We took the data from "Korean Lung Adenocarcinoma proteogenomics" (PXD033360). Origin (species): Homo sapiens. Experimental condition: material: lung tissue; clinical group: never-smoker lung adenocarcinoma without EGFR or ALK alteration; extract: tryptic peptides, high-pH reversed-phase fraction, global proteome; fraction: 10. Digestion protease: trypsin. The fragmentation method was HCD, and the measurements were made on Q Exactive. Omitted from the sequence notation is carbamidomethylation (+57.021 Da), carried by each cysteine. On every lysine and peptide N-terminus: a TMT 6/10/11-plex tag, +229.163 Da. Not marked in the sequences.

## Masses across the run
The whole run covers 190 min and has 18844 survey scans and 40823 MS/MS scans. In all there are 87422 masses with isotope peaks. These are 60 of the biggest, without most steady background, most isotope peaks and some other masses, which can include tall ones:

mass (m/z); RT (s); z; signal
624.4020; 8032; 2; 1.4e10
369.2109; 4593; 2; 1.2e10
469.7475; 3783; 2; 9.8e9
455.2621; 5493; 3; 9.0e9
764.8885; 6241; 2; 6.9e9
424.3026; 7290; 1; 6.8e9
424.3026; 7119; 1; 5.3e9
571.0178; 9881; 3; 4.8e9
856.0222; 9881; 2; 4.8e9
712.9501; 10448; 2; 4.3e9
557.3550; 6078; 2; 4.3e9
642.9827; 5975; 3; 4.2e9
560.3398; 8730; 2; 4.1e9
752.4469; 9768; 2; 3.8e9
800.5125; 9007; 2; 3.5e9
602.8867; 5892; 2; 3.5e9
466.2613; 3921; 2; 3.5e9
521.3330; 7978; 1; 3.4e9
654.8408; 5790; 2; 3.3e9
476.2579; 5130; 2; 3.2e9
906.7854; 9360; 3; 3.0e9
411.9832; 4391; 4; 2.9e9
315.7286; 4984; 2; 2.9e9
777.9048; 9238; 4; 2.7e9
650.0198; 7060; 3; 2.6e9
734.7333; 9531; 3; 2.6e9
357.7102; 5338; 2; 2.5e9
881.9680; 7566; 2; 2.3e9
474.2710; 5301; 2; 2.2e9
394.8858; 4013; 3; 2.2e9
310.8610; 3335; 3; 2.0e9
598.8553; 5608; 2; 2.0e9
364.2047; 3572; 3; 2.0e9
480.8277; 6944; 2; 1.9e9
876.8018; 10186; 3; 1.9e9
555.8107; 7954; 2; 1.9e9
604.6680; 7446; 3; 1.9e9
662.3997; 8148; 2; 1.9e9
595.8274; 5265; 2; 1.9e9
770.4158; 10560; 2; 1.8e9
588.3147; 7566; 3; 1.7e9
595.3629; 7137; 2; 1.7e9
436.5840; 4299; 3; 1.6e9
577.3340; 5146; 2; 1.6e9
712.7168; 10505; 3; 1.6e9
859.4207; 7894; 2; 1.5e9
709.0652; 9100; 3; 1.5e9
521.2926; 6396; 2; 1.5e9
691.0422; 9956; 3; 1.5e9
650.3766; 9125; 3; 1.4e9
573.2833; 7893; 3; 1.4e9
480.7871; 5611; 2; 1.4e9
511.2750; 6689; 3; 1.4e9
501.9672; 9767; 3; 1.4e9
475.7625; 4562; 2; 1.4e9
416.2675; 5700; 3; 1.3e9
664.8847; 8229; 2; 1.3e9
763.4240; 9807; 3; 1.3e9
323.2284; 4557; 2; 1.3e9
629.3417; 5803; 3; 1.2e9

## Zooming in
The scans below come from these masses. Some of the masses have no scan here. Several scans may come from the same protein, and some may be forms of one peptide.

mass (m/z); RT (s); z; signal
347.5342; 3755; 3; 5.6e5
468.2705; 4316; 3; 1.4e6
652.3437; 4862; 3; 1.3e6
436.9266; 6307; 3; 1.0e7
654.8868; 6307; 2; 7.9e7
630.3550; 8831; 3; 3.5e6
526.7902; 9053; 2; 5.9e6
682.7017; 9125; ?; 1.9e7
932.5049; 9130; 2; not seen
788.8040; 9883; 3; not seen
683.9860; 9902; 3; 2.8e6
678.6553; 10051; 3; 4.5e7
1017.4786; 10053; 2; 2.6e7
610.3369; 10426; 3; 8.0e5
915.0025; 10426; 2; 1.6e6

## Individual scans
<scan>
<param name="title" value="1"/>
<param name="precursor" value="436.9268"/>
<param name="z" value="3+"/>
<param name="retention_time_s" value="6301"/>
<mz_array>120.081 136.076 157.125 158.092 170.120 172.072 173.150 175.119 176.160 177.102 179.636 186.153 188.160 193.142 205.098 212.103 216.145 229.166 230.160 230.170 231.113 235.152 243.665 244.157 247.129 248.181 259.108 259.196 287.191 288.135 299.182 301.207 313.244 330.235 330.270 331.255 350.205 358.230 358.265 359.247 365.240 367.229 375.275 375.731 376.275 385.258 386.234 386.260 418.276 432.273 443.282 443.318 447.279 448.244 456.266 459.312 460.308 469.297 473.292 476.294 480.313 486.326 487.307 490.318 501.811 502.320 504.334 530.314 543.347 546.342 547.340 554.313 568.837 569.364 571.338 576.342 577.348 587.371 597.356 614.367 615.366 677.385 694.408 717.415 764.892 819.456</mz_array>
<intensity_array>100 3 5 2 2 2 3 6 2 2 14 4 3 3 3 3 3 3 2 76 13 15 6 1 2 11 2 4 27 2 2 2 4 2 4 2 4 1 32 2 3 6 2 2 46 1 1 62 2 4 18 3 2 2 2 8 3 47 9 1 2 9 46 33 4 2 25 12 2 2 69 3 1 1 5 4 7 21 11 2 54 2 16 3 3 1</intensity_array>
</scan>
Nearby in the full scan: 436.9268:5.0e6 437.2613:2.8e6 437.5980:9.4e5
Sequence: GVTQFGNK - 99%
Peaks accounted for: 120.081 [F immonium]; 172.072 [internal GN]; 177.102 [internal FG-CO]; 205.098 [internal FG]; 230.170 [cleaved tag]; 259.196 [a(1)]; 287.191 [b(1)]; 358.265 [a(2)]; 359.247 [y(1)-NH3]; 376.275 [y(1)]; 386.260 [b(2)]; 459.312 [a(3)]; 469.297 [b(3)-H2O]; 473.292 [y(2)-NH3]; 487.307 [b(3)]; 490.318 [y(2)]; 530.314 [y(3)-NH3]; 547.340 [y(3)]; 587.371 [a(4)]; 597.356 [b(4)-H2O]; 615.366 [b(4)]; 677.385 [y(4)-NH3]; 694.408 [y(4)]; 819.456 [b(6)]

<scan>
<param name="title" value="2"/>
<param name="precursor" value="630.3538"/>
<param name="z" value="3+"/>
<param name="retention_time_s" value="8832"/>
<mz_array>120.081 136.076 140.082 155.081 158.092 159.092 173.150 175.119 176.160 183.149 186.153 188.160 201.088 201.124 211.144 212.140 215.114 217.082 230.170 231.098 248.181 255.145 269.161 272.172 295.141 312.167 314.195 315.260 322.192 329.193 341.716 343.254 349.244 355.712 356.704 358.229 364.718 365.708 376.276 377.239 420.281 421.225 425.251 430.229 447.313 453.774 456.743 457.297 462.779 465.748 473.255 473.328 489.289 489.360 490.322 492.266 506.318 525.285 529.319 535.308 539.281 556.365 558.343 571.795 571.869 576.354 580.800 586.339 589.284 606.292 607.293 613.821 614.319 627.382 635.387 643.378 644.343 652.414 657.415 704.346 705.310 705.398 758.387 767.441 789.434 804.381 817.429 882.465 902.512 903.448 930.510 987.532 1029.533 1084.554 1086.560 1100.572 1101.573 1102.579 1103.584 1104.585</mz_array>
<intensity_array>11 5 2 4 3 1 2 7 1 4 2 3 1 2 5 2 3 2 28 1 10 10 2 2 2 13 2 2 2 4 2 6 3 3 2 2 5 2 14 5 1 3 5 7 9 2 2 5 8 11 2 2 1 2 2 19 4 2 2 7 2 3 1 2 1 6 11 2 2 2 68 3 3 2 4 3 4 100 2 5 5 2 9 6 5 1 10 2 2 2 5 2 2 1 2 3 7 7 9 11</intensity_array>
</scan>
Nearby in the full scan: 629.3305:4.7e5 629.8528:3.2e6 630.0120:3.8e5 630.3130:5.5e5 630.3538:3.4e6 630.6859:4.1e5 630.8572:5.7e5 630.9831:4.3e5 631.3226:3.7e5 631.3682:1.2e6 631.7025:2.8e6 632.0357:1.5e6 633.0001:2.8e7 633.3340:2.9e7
Sequence: unknown
Several fragments fit a peptide of similar m/z: FDDPLLGPR, 2+, precursor 629.85. Ions: 175.119 [y(1)]; 272.172 [y(2)]; 329.193 [y(3)]; 492.266 [b(2)]; 607.293 [b(3)]; 652.414 [y(6)]; 704.346 [b(4)]; 767.441 [y(7)]; 817.429 [b(5)]; 882.465 [y(8)]; 930.510 [b(6)]; 987.532 [b(7)]

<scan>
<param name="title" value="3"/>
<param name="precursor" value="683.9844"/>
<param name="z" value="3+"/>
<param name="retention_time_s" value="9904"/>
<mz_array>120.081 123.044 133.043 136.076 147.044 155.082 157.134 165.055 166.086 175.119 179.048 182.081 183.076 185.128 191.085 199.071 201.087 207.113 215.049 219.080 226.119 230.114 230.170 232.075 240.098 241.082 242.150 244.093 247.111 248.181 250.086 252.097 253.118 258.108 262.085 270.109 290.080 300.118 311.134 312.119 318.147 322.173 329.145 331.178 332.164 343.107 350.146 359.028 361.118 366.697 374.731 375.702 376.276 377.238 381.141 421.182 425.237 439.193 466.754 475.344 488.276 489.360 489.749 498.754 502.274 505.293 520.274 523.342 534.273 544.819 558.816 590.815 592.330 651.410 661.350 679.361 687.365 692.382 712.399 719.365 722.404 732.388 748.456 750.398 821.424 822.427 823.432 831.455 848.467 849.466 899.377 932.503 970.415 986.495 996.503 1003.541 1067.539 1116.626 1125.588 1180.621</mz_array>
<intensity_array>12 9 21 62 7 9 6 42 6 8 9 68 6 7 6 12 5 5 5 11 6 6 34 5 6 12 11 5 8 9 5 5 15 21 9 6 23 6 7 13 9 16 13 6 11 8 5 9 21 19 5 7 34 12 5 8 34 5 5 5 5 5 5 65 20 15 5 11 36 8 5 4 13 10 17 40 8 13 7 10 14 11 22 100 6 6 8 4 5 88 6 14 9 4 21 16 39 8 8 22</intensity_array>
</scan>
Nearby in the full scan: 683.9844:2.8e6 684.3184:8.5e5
Sequence: FQSSAVM(ox)ALQEACEAY - 99%
Peaks accounted for: 120.081 [F immonium]; 133.043 [C(cam) immonium]; 136.076 [Y immonium]; 182.081 [y(1)]; 230.170 [cleaved tag]; 253.118 [y(2)]; 311.134 [internal QEA-H2O]; 318.147 [internal AVM(ox)]; 329.145 [internal QEA]; 332.164 [internal M(ox)AL]; 343.107 [internal EAC-H2O]; 361.118 [internal EAC]; 377.238 [b(1)]; 488.276 [b(2)-NH3]; 505.293 [b(2)]; 592.330 [b(3)]; 661.350 [b(4)-H2O]; 679.361 [b(4)]; 722.404 [a(5)]; 732.388 [b(5)-H2O]; 750.398 [b(5)]; 831.455 [b(6)-H2O]; 849.466 [b(6)]; 932.503 [b(7)-CH4SO]; 996.503 [b(7)]; 1003.541 [b(8)-CH4SO]; 1067.539 [b(8)]; 1116.626 [b(9)-CH4SO]; 1180.621 [b(9)]

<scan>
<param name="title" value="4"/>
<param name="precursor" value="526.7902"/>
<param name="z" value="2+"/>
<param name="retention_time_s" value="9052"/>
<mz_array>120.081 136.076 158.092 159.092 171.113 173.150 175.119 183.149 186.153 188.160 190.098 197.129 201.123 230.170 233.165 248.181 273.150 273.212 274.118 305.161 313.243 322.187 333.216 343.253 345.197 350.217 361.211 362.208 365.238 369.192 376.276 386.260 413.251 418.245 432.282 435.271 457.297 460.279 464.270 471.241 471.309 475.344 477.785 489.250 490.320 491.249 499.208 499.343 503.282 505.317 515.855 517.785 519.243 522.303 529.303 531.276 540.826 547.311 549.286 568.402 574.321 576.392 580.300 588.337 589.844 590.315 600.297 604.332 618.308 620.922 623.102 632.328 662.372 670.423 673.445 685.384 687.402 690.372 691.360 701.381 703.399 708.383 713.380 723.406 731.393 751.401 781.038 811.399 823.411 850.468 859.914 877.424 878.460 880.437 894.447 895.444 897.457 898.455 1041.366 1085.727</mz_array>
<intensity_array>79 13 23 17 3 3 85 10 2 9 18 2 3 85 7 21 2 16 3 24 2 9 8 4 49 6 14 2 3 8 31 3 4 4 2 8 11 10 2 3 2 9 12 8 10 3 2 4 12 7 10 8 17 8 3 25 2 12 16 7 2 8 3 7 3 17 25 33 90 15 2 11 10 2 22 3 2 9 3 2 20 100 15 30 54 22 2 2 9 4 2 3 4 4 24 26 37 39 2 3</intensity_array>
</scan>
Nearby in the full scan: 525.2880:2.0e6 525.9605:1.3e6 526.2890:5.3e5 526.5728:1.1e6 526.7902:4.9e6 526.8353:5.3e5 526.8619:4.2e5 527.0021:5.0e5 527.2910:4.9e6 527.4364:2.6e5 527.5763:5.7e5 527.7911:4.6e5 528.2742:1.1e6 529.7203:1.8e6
Sequence: none found
Several fragments fit a peptide of similar m/z: MVSGFIPLKPTVK, 4+, precursor 526.83. Ions: 376.276 [y(1)]; 460.279 [b(2)]; 475.344 [y(2)]; 547.311 [b(3)]; 576.392 [y(3)]; 604.332 [b(4)]; 673.445 [y(4)]; 751.401 [b(5)]

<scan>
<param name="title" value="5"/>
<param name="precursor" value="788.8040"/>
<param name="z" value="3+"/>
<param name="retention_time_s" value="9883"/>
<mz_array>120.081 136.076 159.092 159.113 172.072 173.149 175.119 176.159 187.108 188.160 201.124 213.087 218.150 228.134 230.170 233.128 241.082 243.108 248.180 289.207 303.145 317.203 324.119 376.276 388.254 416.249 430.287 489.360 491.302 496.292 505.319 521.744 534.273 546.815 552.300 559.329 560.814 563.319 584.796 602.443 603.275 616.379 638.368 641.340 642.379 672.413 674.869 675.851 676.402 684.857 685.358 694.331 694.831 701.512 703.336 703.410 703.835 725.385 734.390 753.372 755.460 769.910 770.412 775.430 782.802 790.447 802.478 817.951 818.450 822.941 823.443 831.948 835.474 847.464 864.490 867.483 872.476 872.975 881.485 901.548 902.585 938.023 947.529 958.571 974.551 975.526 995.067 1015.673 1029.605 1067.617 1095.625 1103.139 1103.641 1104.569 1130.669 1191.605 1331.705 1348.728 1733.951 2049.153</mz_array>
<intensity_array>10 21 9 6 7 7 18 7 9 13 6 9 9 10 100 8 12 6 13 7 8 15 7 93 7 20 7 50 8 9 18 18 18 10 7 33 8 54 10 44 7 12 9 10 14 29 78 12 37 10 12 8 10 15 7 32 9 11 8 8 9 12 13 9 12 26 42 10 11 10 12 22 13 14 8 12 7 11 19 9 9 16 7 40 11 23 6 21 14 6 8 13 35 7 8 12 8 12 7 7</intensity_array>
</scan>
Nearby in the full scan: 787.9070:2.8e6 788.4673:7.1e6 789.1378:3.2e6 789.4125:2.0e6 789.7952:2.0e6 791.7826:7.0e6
Sequence: SLELYRELDLNSVLLK as its M+1 isotope - 99%
Peaks accounted for: 136.076 [Y immonium]; 230.170 [cleaved tag]; 289.207 [a(1)]; 317.203 [b(1)]; 376.276 [y(1)]; 430.287 [b(2)]; 489.360 [y(2)]; 496.292 [b(6)²⁺]; 552.300 [b(7)-NH3²⁺]; 559.329 [b(3)]; 560.814 [b(7)²⁺]; 602.443 [y(3)]; 672.413 [b(4)]; 674.869 [b(9)²⁺]; 701.512 [y(4)]; 782.802 [prec-NH3³⁺]; 822.941 [b(12)-H2O²⁺]; 823.443 [b(12)-NH3²⁺]; 831.948 [b(12)²⁺]; 835.474 [b(5)]; 872.476 [b(13)-H2O²⁺]; 872.975 [b(13)-NH3²⁺]; 881.485 [b(13)²⁺]; 902.585 [y(6)]; 938.023 [b(14)²⁺]; 974.551 [b(6)-NH3]; 1015.673 [y(7)]; 1331.705 [b(9)-NH3]; 1348.728 [b(9)]

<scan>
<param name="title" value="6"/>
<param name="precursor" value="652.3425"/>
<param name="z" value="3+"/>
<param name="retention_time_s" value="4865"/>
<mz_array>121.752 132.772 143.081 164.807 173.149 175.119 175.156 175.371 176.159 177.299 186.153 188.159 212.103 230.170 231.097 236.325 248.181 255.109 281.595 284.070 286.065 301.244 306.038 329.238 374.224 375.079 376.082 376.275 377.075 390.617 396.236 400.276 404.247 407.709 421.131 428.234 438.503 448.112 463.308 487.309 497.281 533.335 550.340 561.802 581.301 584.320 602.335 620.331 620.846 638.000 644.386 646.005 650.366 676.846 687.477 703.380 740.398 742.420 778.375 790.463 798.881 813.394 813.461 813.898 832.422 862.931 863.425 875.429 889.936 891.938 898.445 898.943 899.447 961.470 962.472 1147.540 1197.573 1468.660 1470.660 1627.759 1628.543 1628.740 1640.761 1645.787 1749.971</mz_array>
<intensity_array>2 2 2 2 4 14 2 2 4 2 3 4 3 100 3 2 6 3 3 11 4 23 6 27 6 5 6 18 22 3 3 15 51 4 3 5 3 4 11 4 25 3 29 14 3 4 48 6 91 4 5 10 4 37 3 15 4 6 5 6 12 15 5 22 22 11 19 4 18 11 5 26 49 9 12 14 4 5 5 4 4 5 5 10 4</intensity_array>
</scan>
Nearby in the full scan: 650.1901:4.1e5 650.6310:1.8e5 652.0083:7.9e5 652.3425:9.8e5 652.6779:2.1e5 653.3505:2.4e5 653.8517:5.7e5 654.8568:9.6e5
Sequence: VASDTEEADRTSSK as its M+1 isotope - 99%
Peaks accounted for: 230.170 [cleaved tag]; 301.244 [a(1)]; 329.238 [b(1)]; 376.275 [y(1)]; 400.276 [b(2)]; 404.247 [y(5)²⁺]; 463.308 [y(2)]; 487.309 [b(3)]; 497.281 [y(7)²⁺]; 550.340 [y(3)]; 561.802 [y(8)²⁺]; 584.320 [b(4)-H2O]; 602.335 [b(4)]; 646.005 [prec-H2O³⁺]; 676.846 [y(10)²⁺]; 703.380 [b(5)]; 790.463 [y(5)-NH3]; 813.394 [y(13)²⁺]; 813.898 [y(13)²⁺ M+1]; 832.422 [b(6)]; 961.470 [b(7)]; 962.472 [b(7) M+1]; 1147.540 [b(9)]

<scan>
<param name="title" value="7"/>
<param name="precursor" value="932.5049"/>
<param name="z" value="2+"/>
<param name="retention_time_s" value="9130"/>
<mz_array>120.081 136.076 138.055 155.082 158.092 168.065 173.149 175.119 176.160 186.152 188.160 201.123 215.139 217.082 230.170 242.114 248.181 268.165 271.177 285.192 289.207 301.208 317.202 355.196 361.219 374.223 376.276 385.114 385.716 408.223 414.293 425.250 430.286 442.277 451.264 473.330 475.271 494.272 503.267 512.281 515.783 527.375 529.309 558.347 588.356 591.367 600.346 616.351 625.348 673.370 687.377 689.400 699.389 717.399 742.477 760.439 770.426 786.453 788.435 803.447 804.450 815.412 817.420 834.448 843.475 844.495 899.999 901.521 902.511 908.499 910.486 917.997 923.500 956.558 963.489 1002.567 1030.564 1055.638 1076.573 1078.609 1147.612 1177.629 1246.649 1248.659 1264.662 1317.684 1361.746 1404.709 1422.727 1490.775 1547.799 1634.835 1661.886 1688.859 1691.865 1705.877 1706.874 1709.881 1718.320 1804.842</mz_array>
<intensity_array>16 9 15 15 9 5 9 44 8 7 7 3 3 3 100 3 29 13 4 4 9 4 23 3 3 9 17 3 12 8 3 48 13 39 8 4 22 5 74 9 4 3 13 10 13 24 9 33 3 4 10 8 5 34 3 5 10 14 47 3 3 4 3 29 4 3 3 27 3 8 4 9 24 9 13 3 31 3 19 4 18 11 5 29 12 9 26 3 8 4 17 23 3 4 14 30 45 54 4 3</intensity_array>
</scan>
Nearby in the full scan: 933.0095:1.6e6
Sequence: SGELTALEFSASPGLR - 99%
Peaks accounted for: 120.081 [F immonium]; 155.082 [internal PG]; 158.092 [y(1)-NH3]; 175.119 [y(1)]; 215.139 [internal LT]; 230.170 [cleaved tag]; 242.114 [internal SPG]; 268.165 [internal PGL]; 271.177 [y(2)-NH3]; 289.207 [a(1)]; 317.202 [b(1)]; 355.196 [internal SPGL]; 374.223 [b(2)]; 425.250 [y(4)-NH3]; 442.277 [y(4)]; 475.271 [a(3)]; 503.267 [b(3)]; 512.281 [y(5)-NH3]; 529.309 [y(5)]; 588.356 [a(4)]; 600.346 [y(6)]; 616.351 [b(4)]; 687.377 [y(7)]; 689.400 [a(5)]; 699.389 [b(5)-H2O]; 717.399 [b(5)]; 760.439 [a(6)]; 770.426 [b(6)-H2O]; 788.435 [b(6)]; 817.420 [y(8)-NH3]; 834.448 [y(8)]; 901.521 [b(7)]; 923.500 [prec-H2O²⁺]; 963.489 [y(9)]; 1002.567 [a(8)]; 1030.564 [b(8)]; 1076.573 [y(10)]; 1147.612 [y(11)]; 1177.629 [b(9)]; 1246.649 [b(10)-H2O]; 1248.659 [y(12)]; 1264.662 [b(10)]; 1317.684 [b(11)-H2O]; 1361.746 [y(13)]; 1404.709 [b(12)-H2O]; 1422.727 [b(12)]; 1490.775 [y(14)]; 1547.799 [y(15)]

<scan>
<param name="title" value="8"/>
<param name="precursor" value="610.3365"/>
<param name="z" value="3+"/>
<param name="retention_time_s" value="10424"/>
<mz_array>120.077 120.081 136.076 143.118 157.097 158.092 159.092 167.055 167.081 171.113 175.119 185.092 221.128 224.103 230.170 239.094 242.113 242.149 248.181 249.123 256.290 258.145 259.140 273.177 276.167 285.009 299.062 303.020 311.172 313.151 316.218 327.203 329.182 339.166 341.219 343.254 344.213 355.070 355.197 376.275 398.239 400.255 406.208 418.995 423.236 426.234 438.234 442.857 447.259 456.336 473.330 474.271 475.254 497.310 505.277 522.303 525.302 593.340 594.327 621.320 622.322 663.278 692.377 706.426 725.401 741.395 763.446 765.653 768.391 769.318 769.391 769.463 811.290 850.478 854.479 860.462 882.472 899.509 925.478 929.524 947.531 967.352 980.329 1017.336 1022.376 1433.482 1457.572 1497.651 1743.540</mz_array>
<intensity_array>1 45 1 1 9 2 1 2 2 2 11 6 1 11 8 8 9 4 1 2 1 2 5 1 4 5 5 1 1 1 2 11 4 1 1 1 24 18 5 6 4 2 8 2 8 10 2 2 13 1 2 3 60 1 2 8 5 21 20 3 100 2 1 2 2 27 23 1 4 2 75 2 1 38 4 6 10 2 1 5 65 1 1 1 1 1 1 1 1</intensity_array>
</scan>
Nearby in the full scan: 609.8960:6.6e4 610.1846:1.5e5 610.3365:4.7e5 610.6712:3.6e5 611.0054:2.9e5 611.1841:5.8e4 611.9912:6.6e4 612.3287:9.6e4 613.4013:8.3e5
Sequence: NMFFIPSGLAVFTR - 99%
Peaks accounted for: 120.081 [F immonium]; 143.118 [internal GL-CO]; 157.097 [internal PS-CO]; 158.092 [y(1)-NH3]; 167.081 [internal PS-H2O]; 171.113 [internal GL]; 175.119 [y(1)]; 185.092 [internal PS]; 221.128 [internal FT-CO]; 224.103 [internal PSG-H2O]; 230.170 [cleaved tag]; 242.113 [internal PSG]; 242.149 [internal GLA]; 249.123 [internal FT]; 258.145 [internal SGL]; 259.140 [y(2)-NH3]; 276.167 [y(2)]; 316.218 [a(1)]; 329.182 [internal SGLA]; 341.219 [internal GLAV]; 344.213 [b(1)]; 355.197 [internal IPSG]; 406.208 [y(3)-NH3]; 423.236 [y(3)]; 426.234 [internal PSGLA]; 447.259 [a(2)]; 474.271 [y(9)²⁺]; 475.254 [b(2)]; 505.277 [y(4)-NH3]; 522.303 [y(4)]; 525.302 [internal PSGLAV]; 593.340 [y(5)]; 594.327 [a(3)]; 622.322 [b(3)]; 706.426 [y(6)]; 741.395 [a(4)]; 763.446 [y(7)]; 769.391 [b(4)]; 850.478 [y(8)]; 854.479 [a(5)]; 882.472 [b(5)]; 929.524 [y(9)-H2O]; 947.531 [y(9)]

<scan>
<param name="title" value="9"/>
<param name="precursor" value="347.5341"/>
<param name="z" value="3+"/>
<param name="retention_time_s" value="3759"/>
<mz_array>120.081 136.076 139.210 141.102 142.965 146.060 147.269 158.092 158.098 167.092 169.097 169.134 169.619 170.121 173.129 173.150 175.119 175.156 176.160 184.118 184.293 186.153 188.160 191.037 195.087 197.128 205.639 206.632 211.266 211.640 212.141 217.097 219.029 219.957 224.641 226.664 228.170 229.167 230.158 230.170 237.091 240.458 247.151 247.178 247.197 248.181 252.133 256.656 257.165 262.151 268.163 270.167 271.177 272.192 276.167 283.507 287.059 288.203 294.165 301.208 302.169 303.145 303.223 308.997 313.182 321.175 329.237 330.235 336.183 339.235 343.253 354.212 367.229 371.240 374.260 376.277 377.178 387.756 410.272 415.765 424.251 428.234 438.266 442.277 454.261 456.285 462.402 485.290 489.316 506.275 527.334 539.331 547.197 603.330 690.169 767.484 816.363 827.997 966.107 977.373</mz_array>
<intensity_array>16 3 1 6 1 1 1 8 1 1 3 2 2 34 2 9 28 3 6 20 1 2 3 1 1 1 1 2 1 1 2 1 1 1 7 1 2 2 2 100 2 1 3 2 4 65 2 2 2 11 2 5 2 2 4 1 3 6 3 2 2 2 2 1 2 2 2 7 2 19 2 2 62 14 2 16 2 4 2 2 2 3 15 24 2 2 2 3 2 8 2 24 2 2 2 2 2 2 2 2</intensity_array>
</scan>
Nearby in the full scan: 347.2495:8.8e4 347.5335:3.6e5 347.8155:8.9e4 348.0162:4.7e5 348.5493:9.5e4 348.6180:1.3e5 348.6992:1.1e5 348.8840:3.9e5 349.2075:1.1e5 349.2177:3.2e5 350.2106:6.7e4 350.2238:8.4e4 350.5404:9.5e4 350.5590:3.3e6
Sequence: HAPAM(ox)LR - 95%
Peaks accounted for: 158.092 [y(1)-NH3]; 175.119 [y(1)]; 184.118 [b(1)²⁺]; 230.170 [cleaved tag]; 268.163 [b(3)²⁺]; 270.167 [y(5)-CH4SO²⁺]; 271.177 [y(2)-NH3]; 288.203 [y(2)]; 302.169 [y(5)²⁺]; 339.235 [a(1)]; 367.229 [b(1)]; 371.240 [y(3)-CH4SO]; 410.272 [a(2)]; 438.266 [b(2)]; 442.277 [y(4)-CH4SO]; 506.275 [y(4)]; 539.331 [y(5)-CH4SO]; 603.330 [y(5)]

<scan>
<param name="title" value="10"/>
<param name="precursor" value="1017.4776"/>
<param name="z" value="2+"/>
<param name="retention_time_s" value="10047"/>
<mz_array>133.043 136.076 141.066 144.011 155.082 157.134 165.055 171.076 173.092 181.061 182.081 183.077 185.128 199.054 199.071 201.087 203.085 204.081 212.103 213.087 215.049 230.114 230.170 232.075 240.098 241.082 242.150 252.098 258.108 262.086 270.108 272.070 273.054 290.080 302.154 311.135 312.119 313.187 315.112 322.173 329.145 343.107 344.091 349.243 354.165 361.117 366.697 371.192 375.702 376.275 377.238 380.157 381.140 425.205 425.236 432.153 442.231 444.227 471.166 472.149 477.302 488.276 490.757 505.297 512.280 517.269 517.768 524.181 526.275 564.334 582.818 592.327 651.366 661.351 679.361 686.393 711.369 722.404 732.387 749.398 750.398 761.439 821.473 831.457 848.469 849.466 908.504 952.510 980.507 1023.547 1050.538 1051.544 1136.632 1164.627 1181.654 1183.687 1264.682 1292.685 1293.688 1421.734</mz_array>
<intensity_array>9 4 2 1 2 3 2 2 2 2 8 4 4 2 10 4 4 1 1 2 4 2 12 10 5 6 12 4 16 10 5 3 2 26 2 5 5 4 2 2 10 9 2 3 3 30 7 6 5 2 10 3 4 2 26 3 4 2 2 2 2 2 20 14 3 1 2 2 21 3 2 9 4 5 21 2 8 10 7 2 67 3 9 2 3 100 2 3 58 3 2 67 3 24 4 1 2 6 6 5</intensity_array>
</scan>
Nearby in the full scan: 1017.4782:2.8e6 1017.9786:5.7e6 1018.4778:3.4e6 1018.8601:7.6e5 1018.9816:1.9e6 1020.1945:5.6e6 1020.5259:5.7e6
Relative to scan 3, the neutral mass is about 15.99 Da lighter. Shared peaks include scan 3's b(1), b(2), b(3), b(4), b(5), b(6) and y(1). Shifted by that mass: scan 3's b(7) to 980.507, b(8) to 1051.544, b(9) to 1164.627.
Sequence: FQSSAVMALQEACEAY - 99%
Peaks accounted for: 133.043 [C(cam) immonium]; 136.076 [Y immonium]; 157.134 [internal AL-CO]; 173.092 [internal EA-CO]; 182.081 [y(1)]; 183.077 [internal EA-H2O]; 185.128 [internal AL]; 201.087 [internal EA]; 203.085 [internal MA]; 204.081 [internal AC-CO]; 230.114 [internal QE-CO]; 230.170 [cleaved tag]; 232.075 [internal AC]; 240.098 [internal QE-H2O]; 242.150 [internal LQ]; 258.108 [internal QE]; 262.086 [internal CE-CO]; 272.070 [internal CE-H2O]; 290.080 [internal CE]; 302.154 [internal AVM]; 311.135 [internal QEA-H2O]; 313.187 [internal ALQ]; 329.145 [internal QEA]; 343.107 [internal EAC-H2O]; 349.243 [a(1)]; 361.117 [internal EAC]; 371.192 [internal LQE]; 377.238 [b(1)]; 432.153 [internal ACEA]; 442.231 [internal ALQE]; 444.227 [internal MALQ]; 477.302 [a(2)]; 505.297 [b(2)]; 524.181 [y(4)-H2O]; 564.334 [a(3)]; 592.327 [b(3)]; 651.366 [a(4)]; 661.351 [b(4)-H2O]; 679.361 [b(4)]; 722.404 [a(5)]; 732.387 [b(5)-H2O]; 750.398 [b(5)]; 821.473 [a(6)]; 831.457 [b(6)-H2O]; 849.466 [b(6)]; 952.510 [a(7)]; 980.507 [b(7)]; 1023.547 [a(8)]; 1051.544 [b(8)]; 1136.632 [a(9)]; 1164.627 [b(9)]; 1292.685 [b(10)]; 1293.688 [b(10) M+1]; 1421.734 [b(11)]

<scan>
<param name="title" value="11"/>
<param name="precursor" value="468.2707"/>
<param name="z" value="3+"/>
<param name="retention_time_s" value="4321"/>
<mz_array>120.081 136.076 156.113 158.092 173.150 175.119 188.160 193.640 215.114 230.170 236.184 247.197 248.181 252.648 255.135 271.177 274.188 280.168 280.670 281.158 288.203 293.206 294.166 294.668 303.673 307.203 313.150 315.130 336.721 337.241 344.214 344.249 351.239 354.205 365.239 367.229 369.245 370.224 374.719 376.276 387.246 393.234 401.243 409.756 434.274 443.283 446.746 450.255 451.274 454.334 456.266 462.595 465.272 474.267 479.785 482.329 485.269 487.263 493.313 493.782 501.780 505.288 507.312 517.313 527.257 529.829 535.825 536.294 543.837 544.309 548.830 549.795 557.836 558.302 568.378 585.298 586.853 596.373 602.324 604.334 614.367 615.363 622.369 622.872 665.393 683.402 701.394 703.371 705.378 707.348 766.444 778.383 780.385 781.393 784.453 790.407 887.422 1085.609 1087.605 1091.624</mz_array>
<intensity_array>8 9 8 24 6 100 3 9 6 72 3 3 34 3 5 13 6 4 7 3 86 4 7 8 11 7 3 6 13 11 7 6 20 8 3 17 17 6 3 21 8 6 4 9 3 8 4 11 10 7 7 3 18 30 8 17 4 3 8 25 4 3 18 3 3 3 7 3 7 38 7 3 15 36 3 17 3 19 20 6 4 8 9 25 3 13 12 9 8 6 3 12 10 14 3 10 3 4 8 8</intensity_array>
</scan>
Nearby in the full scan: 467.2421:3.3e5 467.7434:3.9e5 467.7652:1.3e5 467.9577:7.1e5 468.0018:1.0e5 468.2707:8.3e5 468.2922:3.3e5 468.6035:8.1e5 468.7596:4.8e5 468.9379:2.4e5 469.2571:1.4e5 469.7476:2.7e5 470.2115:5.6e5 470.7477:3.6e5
Sequence: RLNSTQGEIR - 99%
Peaks accounted for: 158.092 [y(1)-NH3]; 175.119 [y(1)]; 193.640 [b(1)²⁺]; 230.170 [cleaved tag]; 271.177 [y(2)-NH3]; 288.203 [y(2)]; 307.203 [b(3)²⁺]; 315.130 [internal QGE]; 401.243 [b(5)²⁺]; 456.266 [b(6)-H2O²⁺]; 462.595 [prec-NH3³⁺]; 465.272 [b(6)²⁺]; 474.267 [y(4)]; 482.329 [b(2)-NH3]; 485.269 [b(7)-NH3²⁺]; 493.782 [b(7)²⁺]; 549.795 [b(8)-NH3²⁺]; 558.302 [b(8)²⁺]; 585.298 [y(5)-NH3]; 596.373 [b(3)-NH3]; 602.324 [y(5)]; 683.402 [b(4)-NH3]; 703.371 [y(6)]; 784.453 [b(5)-NH3]; 790.407 [y(7)]; 887.422 [y(8)-NH3]

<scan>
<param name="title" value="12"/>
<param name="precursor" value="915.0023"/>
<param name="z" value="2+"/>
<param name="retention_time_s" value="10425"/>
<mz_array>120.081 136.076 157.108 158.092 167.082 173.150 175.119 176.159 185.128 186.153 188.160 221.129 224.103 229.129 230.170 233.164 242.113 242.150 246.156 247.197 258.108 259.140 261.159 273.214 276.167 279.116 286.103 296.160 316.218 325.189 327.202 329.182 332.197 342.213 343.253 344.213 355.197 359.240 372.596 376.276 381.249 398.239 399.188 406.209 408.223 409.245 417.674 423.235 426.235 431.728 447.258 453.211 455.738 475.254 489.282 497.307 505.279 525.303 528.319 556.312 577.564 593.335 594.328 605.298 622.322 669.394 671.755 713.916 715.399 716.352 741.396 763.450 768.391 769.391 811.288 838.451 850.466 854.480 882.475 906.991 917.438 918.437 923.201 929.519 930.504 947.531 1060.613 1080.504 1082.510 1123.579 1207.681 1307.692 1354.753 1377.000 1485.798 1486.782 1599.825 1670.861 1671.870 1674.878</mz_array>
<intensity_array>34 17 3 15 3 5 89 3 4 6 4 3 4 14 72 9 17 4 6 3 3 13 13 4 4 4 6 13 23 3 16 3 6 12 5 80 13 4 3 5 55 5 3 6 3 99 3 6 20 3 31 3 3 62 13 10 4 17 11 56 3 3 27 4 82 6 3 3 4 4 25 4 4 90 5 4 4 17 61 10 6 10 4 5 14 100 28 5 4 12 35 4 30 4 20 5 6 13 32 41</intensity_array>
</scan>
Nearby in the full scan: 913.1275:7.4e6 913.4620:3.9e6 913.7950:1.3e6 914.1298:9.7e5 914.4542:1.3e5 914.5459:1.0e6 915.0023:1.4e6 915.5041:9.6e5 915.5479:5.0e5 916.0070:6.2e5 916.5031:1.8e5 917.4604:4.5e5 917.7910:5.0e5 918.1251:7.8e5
The same neutral mass as scan 8, in a different charge state and at about the same time. The peaks in common include that scan's b(4), b(5), y(1), y(2), y(3), y(5), y(7) and y(9).
Sequence: NMFFIPSGLAVFTR - 99%
Peaks accounted for: 120.081 [F immonium]; 157.108 [y(1)-H2O]; 158.092 [y(1)-NH3]; 175.119 [y(1)]; 185.128 [internal LA]; 224.103 [internal PSG-H2O]; 230.170 [cleaved tag]; 233.164 [internal FI-CO]; 242.113 [internal PSG]; 242.150 [internal GLA]; 259.140 [y(2)-NH3]; 261.159 [internal FI]; 276.167 [y(2)]; 279.116 [internal MF]; 316.218 [a(1)]; 329.182 [internal SGLA]; 344.213 [b(1)]; 355.197 [internal IPSG]; 406.209 [y(3)-NH3]; 423.235 [y(3)]; 426.235 [internal PSGLA]; 447.258 [a(2)]; 475.254 [b(2)]; 505.279 [y(4)-NH3]; 525.303 [internal PSGLAV]; 593.335 [y(5)]; 594.328 [a(3)]; 605.298 [b(3)-NH3]; 622.322 [b(3)]; 741.396 [a(4)]; 763.450 [y(7)]; 769.391 [b(4)]; 854.480 [a(5)]; 882.475 [b(5)]; 929.519 [y(9)-H2O]; 930.504 [y(9)-NH3]; 947.531 [y(9)]; 1060.613 [y(10)]; 1123.579 [b(8)]; 1207.681 [y(11)]; 1307.692 [b(10)]; 1354.753 [y(12)]; 1485.798 [y(13)]

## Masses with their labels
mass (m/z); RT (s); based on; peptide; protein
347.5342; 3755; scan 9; HAPAM(ox)LR; PRRC2A
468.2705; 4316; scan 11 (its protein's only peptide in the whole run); RLNSTQGEIR; RERE (rests on one peptide)
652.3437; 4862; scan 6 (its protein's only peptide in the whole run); VASDTEEADRTSSK as its M+1 isotope; RERE (rests on one peptide)
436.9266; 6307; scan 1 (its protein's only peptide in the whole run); GVTQFGNK; NUDT21 (rests on one peptide)
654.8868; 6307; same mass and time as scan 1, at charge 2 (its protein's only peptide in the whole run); GVTQFGNK; NUDT21 (rests on one peptide)
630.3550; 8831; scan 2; unknown; -
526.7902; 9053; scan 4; unknown; -
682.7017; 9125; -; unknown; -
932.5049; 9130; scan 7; SGELTALEFSASPGLR; ARHGEF5
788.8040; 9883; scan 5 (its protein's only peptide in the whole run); SLELYRELDLNSVLLK as its M+1 isotope; RNASET2 (rests on one peptide)
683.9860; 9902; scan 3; FQSSAVM(ox)ALQEACEAY; H3C1
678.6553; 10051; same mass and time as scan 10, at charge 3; FQSSAVMALQEACEAY; H3C1
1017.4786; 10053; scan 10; FQSSAVMALQEACEAY; H3C1
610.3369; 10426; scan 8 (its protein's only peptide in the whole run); NMFFIPSGLAVFTR; FAM120B (rests on one peptide)
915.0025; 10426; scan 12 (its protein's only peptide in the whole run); NMFFIPSGLAVFTR; FAM120B (rests on one peptide)

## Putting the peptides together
- Scans 6 and 11: 2 peptides of Arginine-glutamic acid dipeptide repeats protein (RERE, Q9P2R6). These scans cover residues 278-287 and 654-667 of its 1566 residues.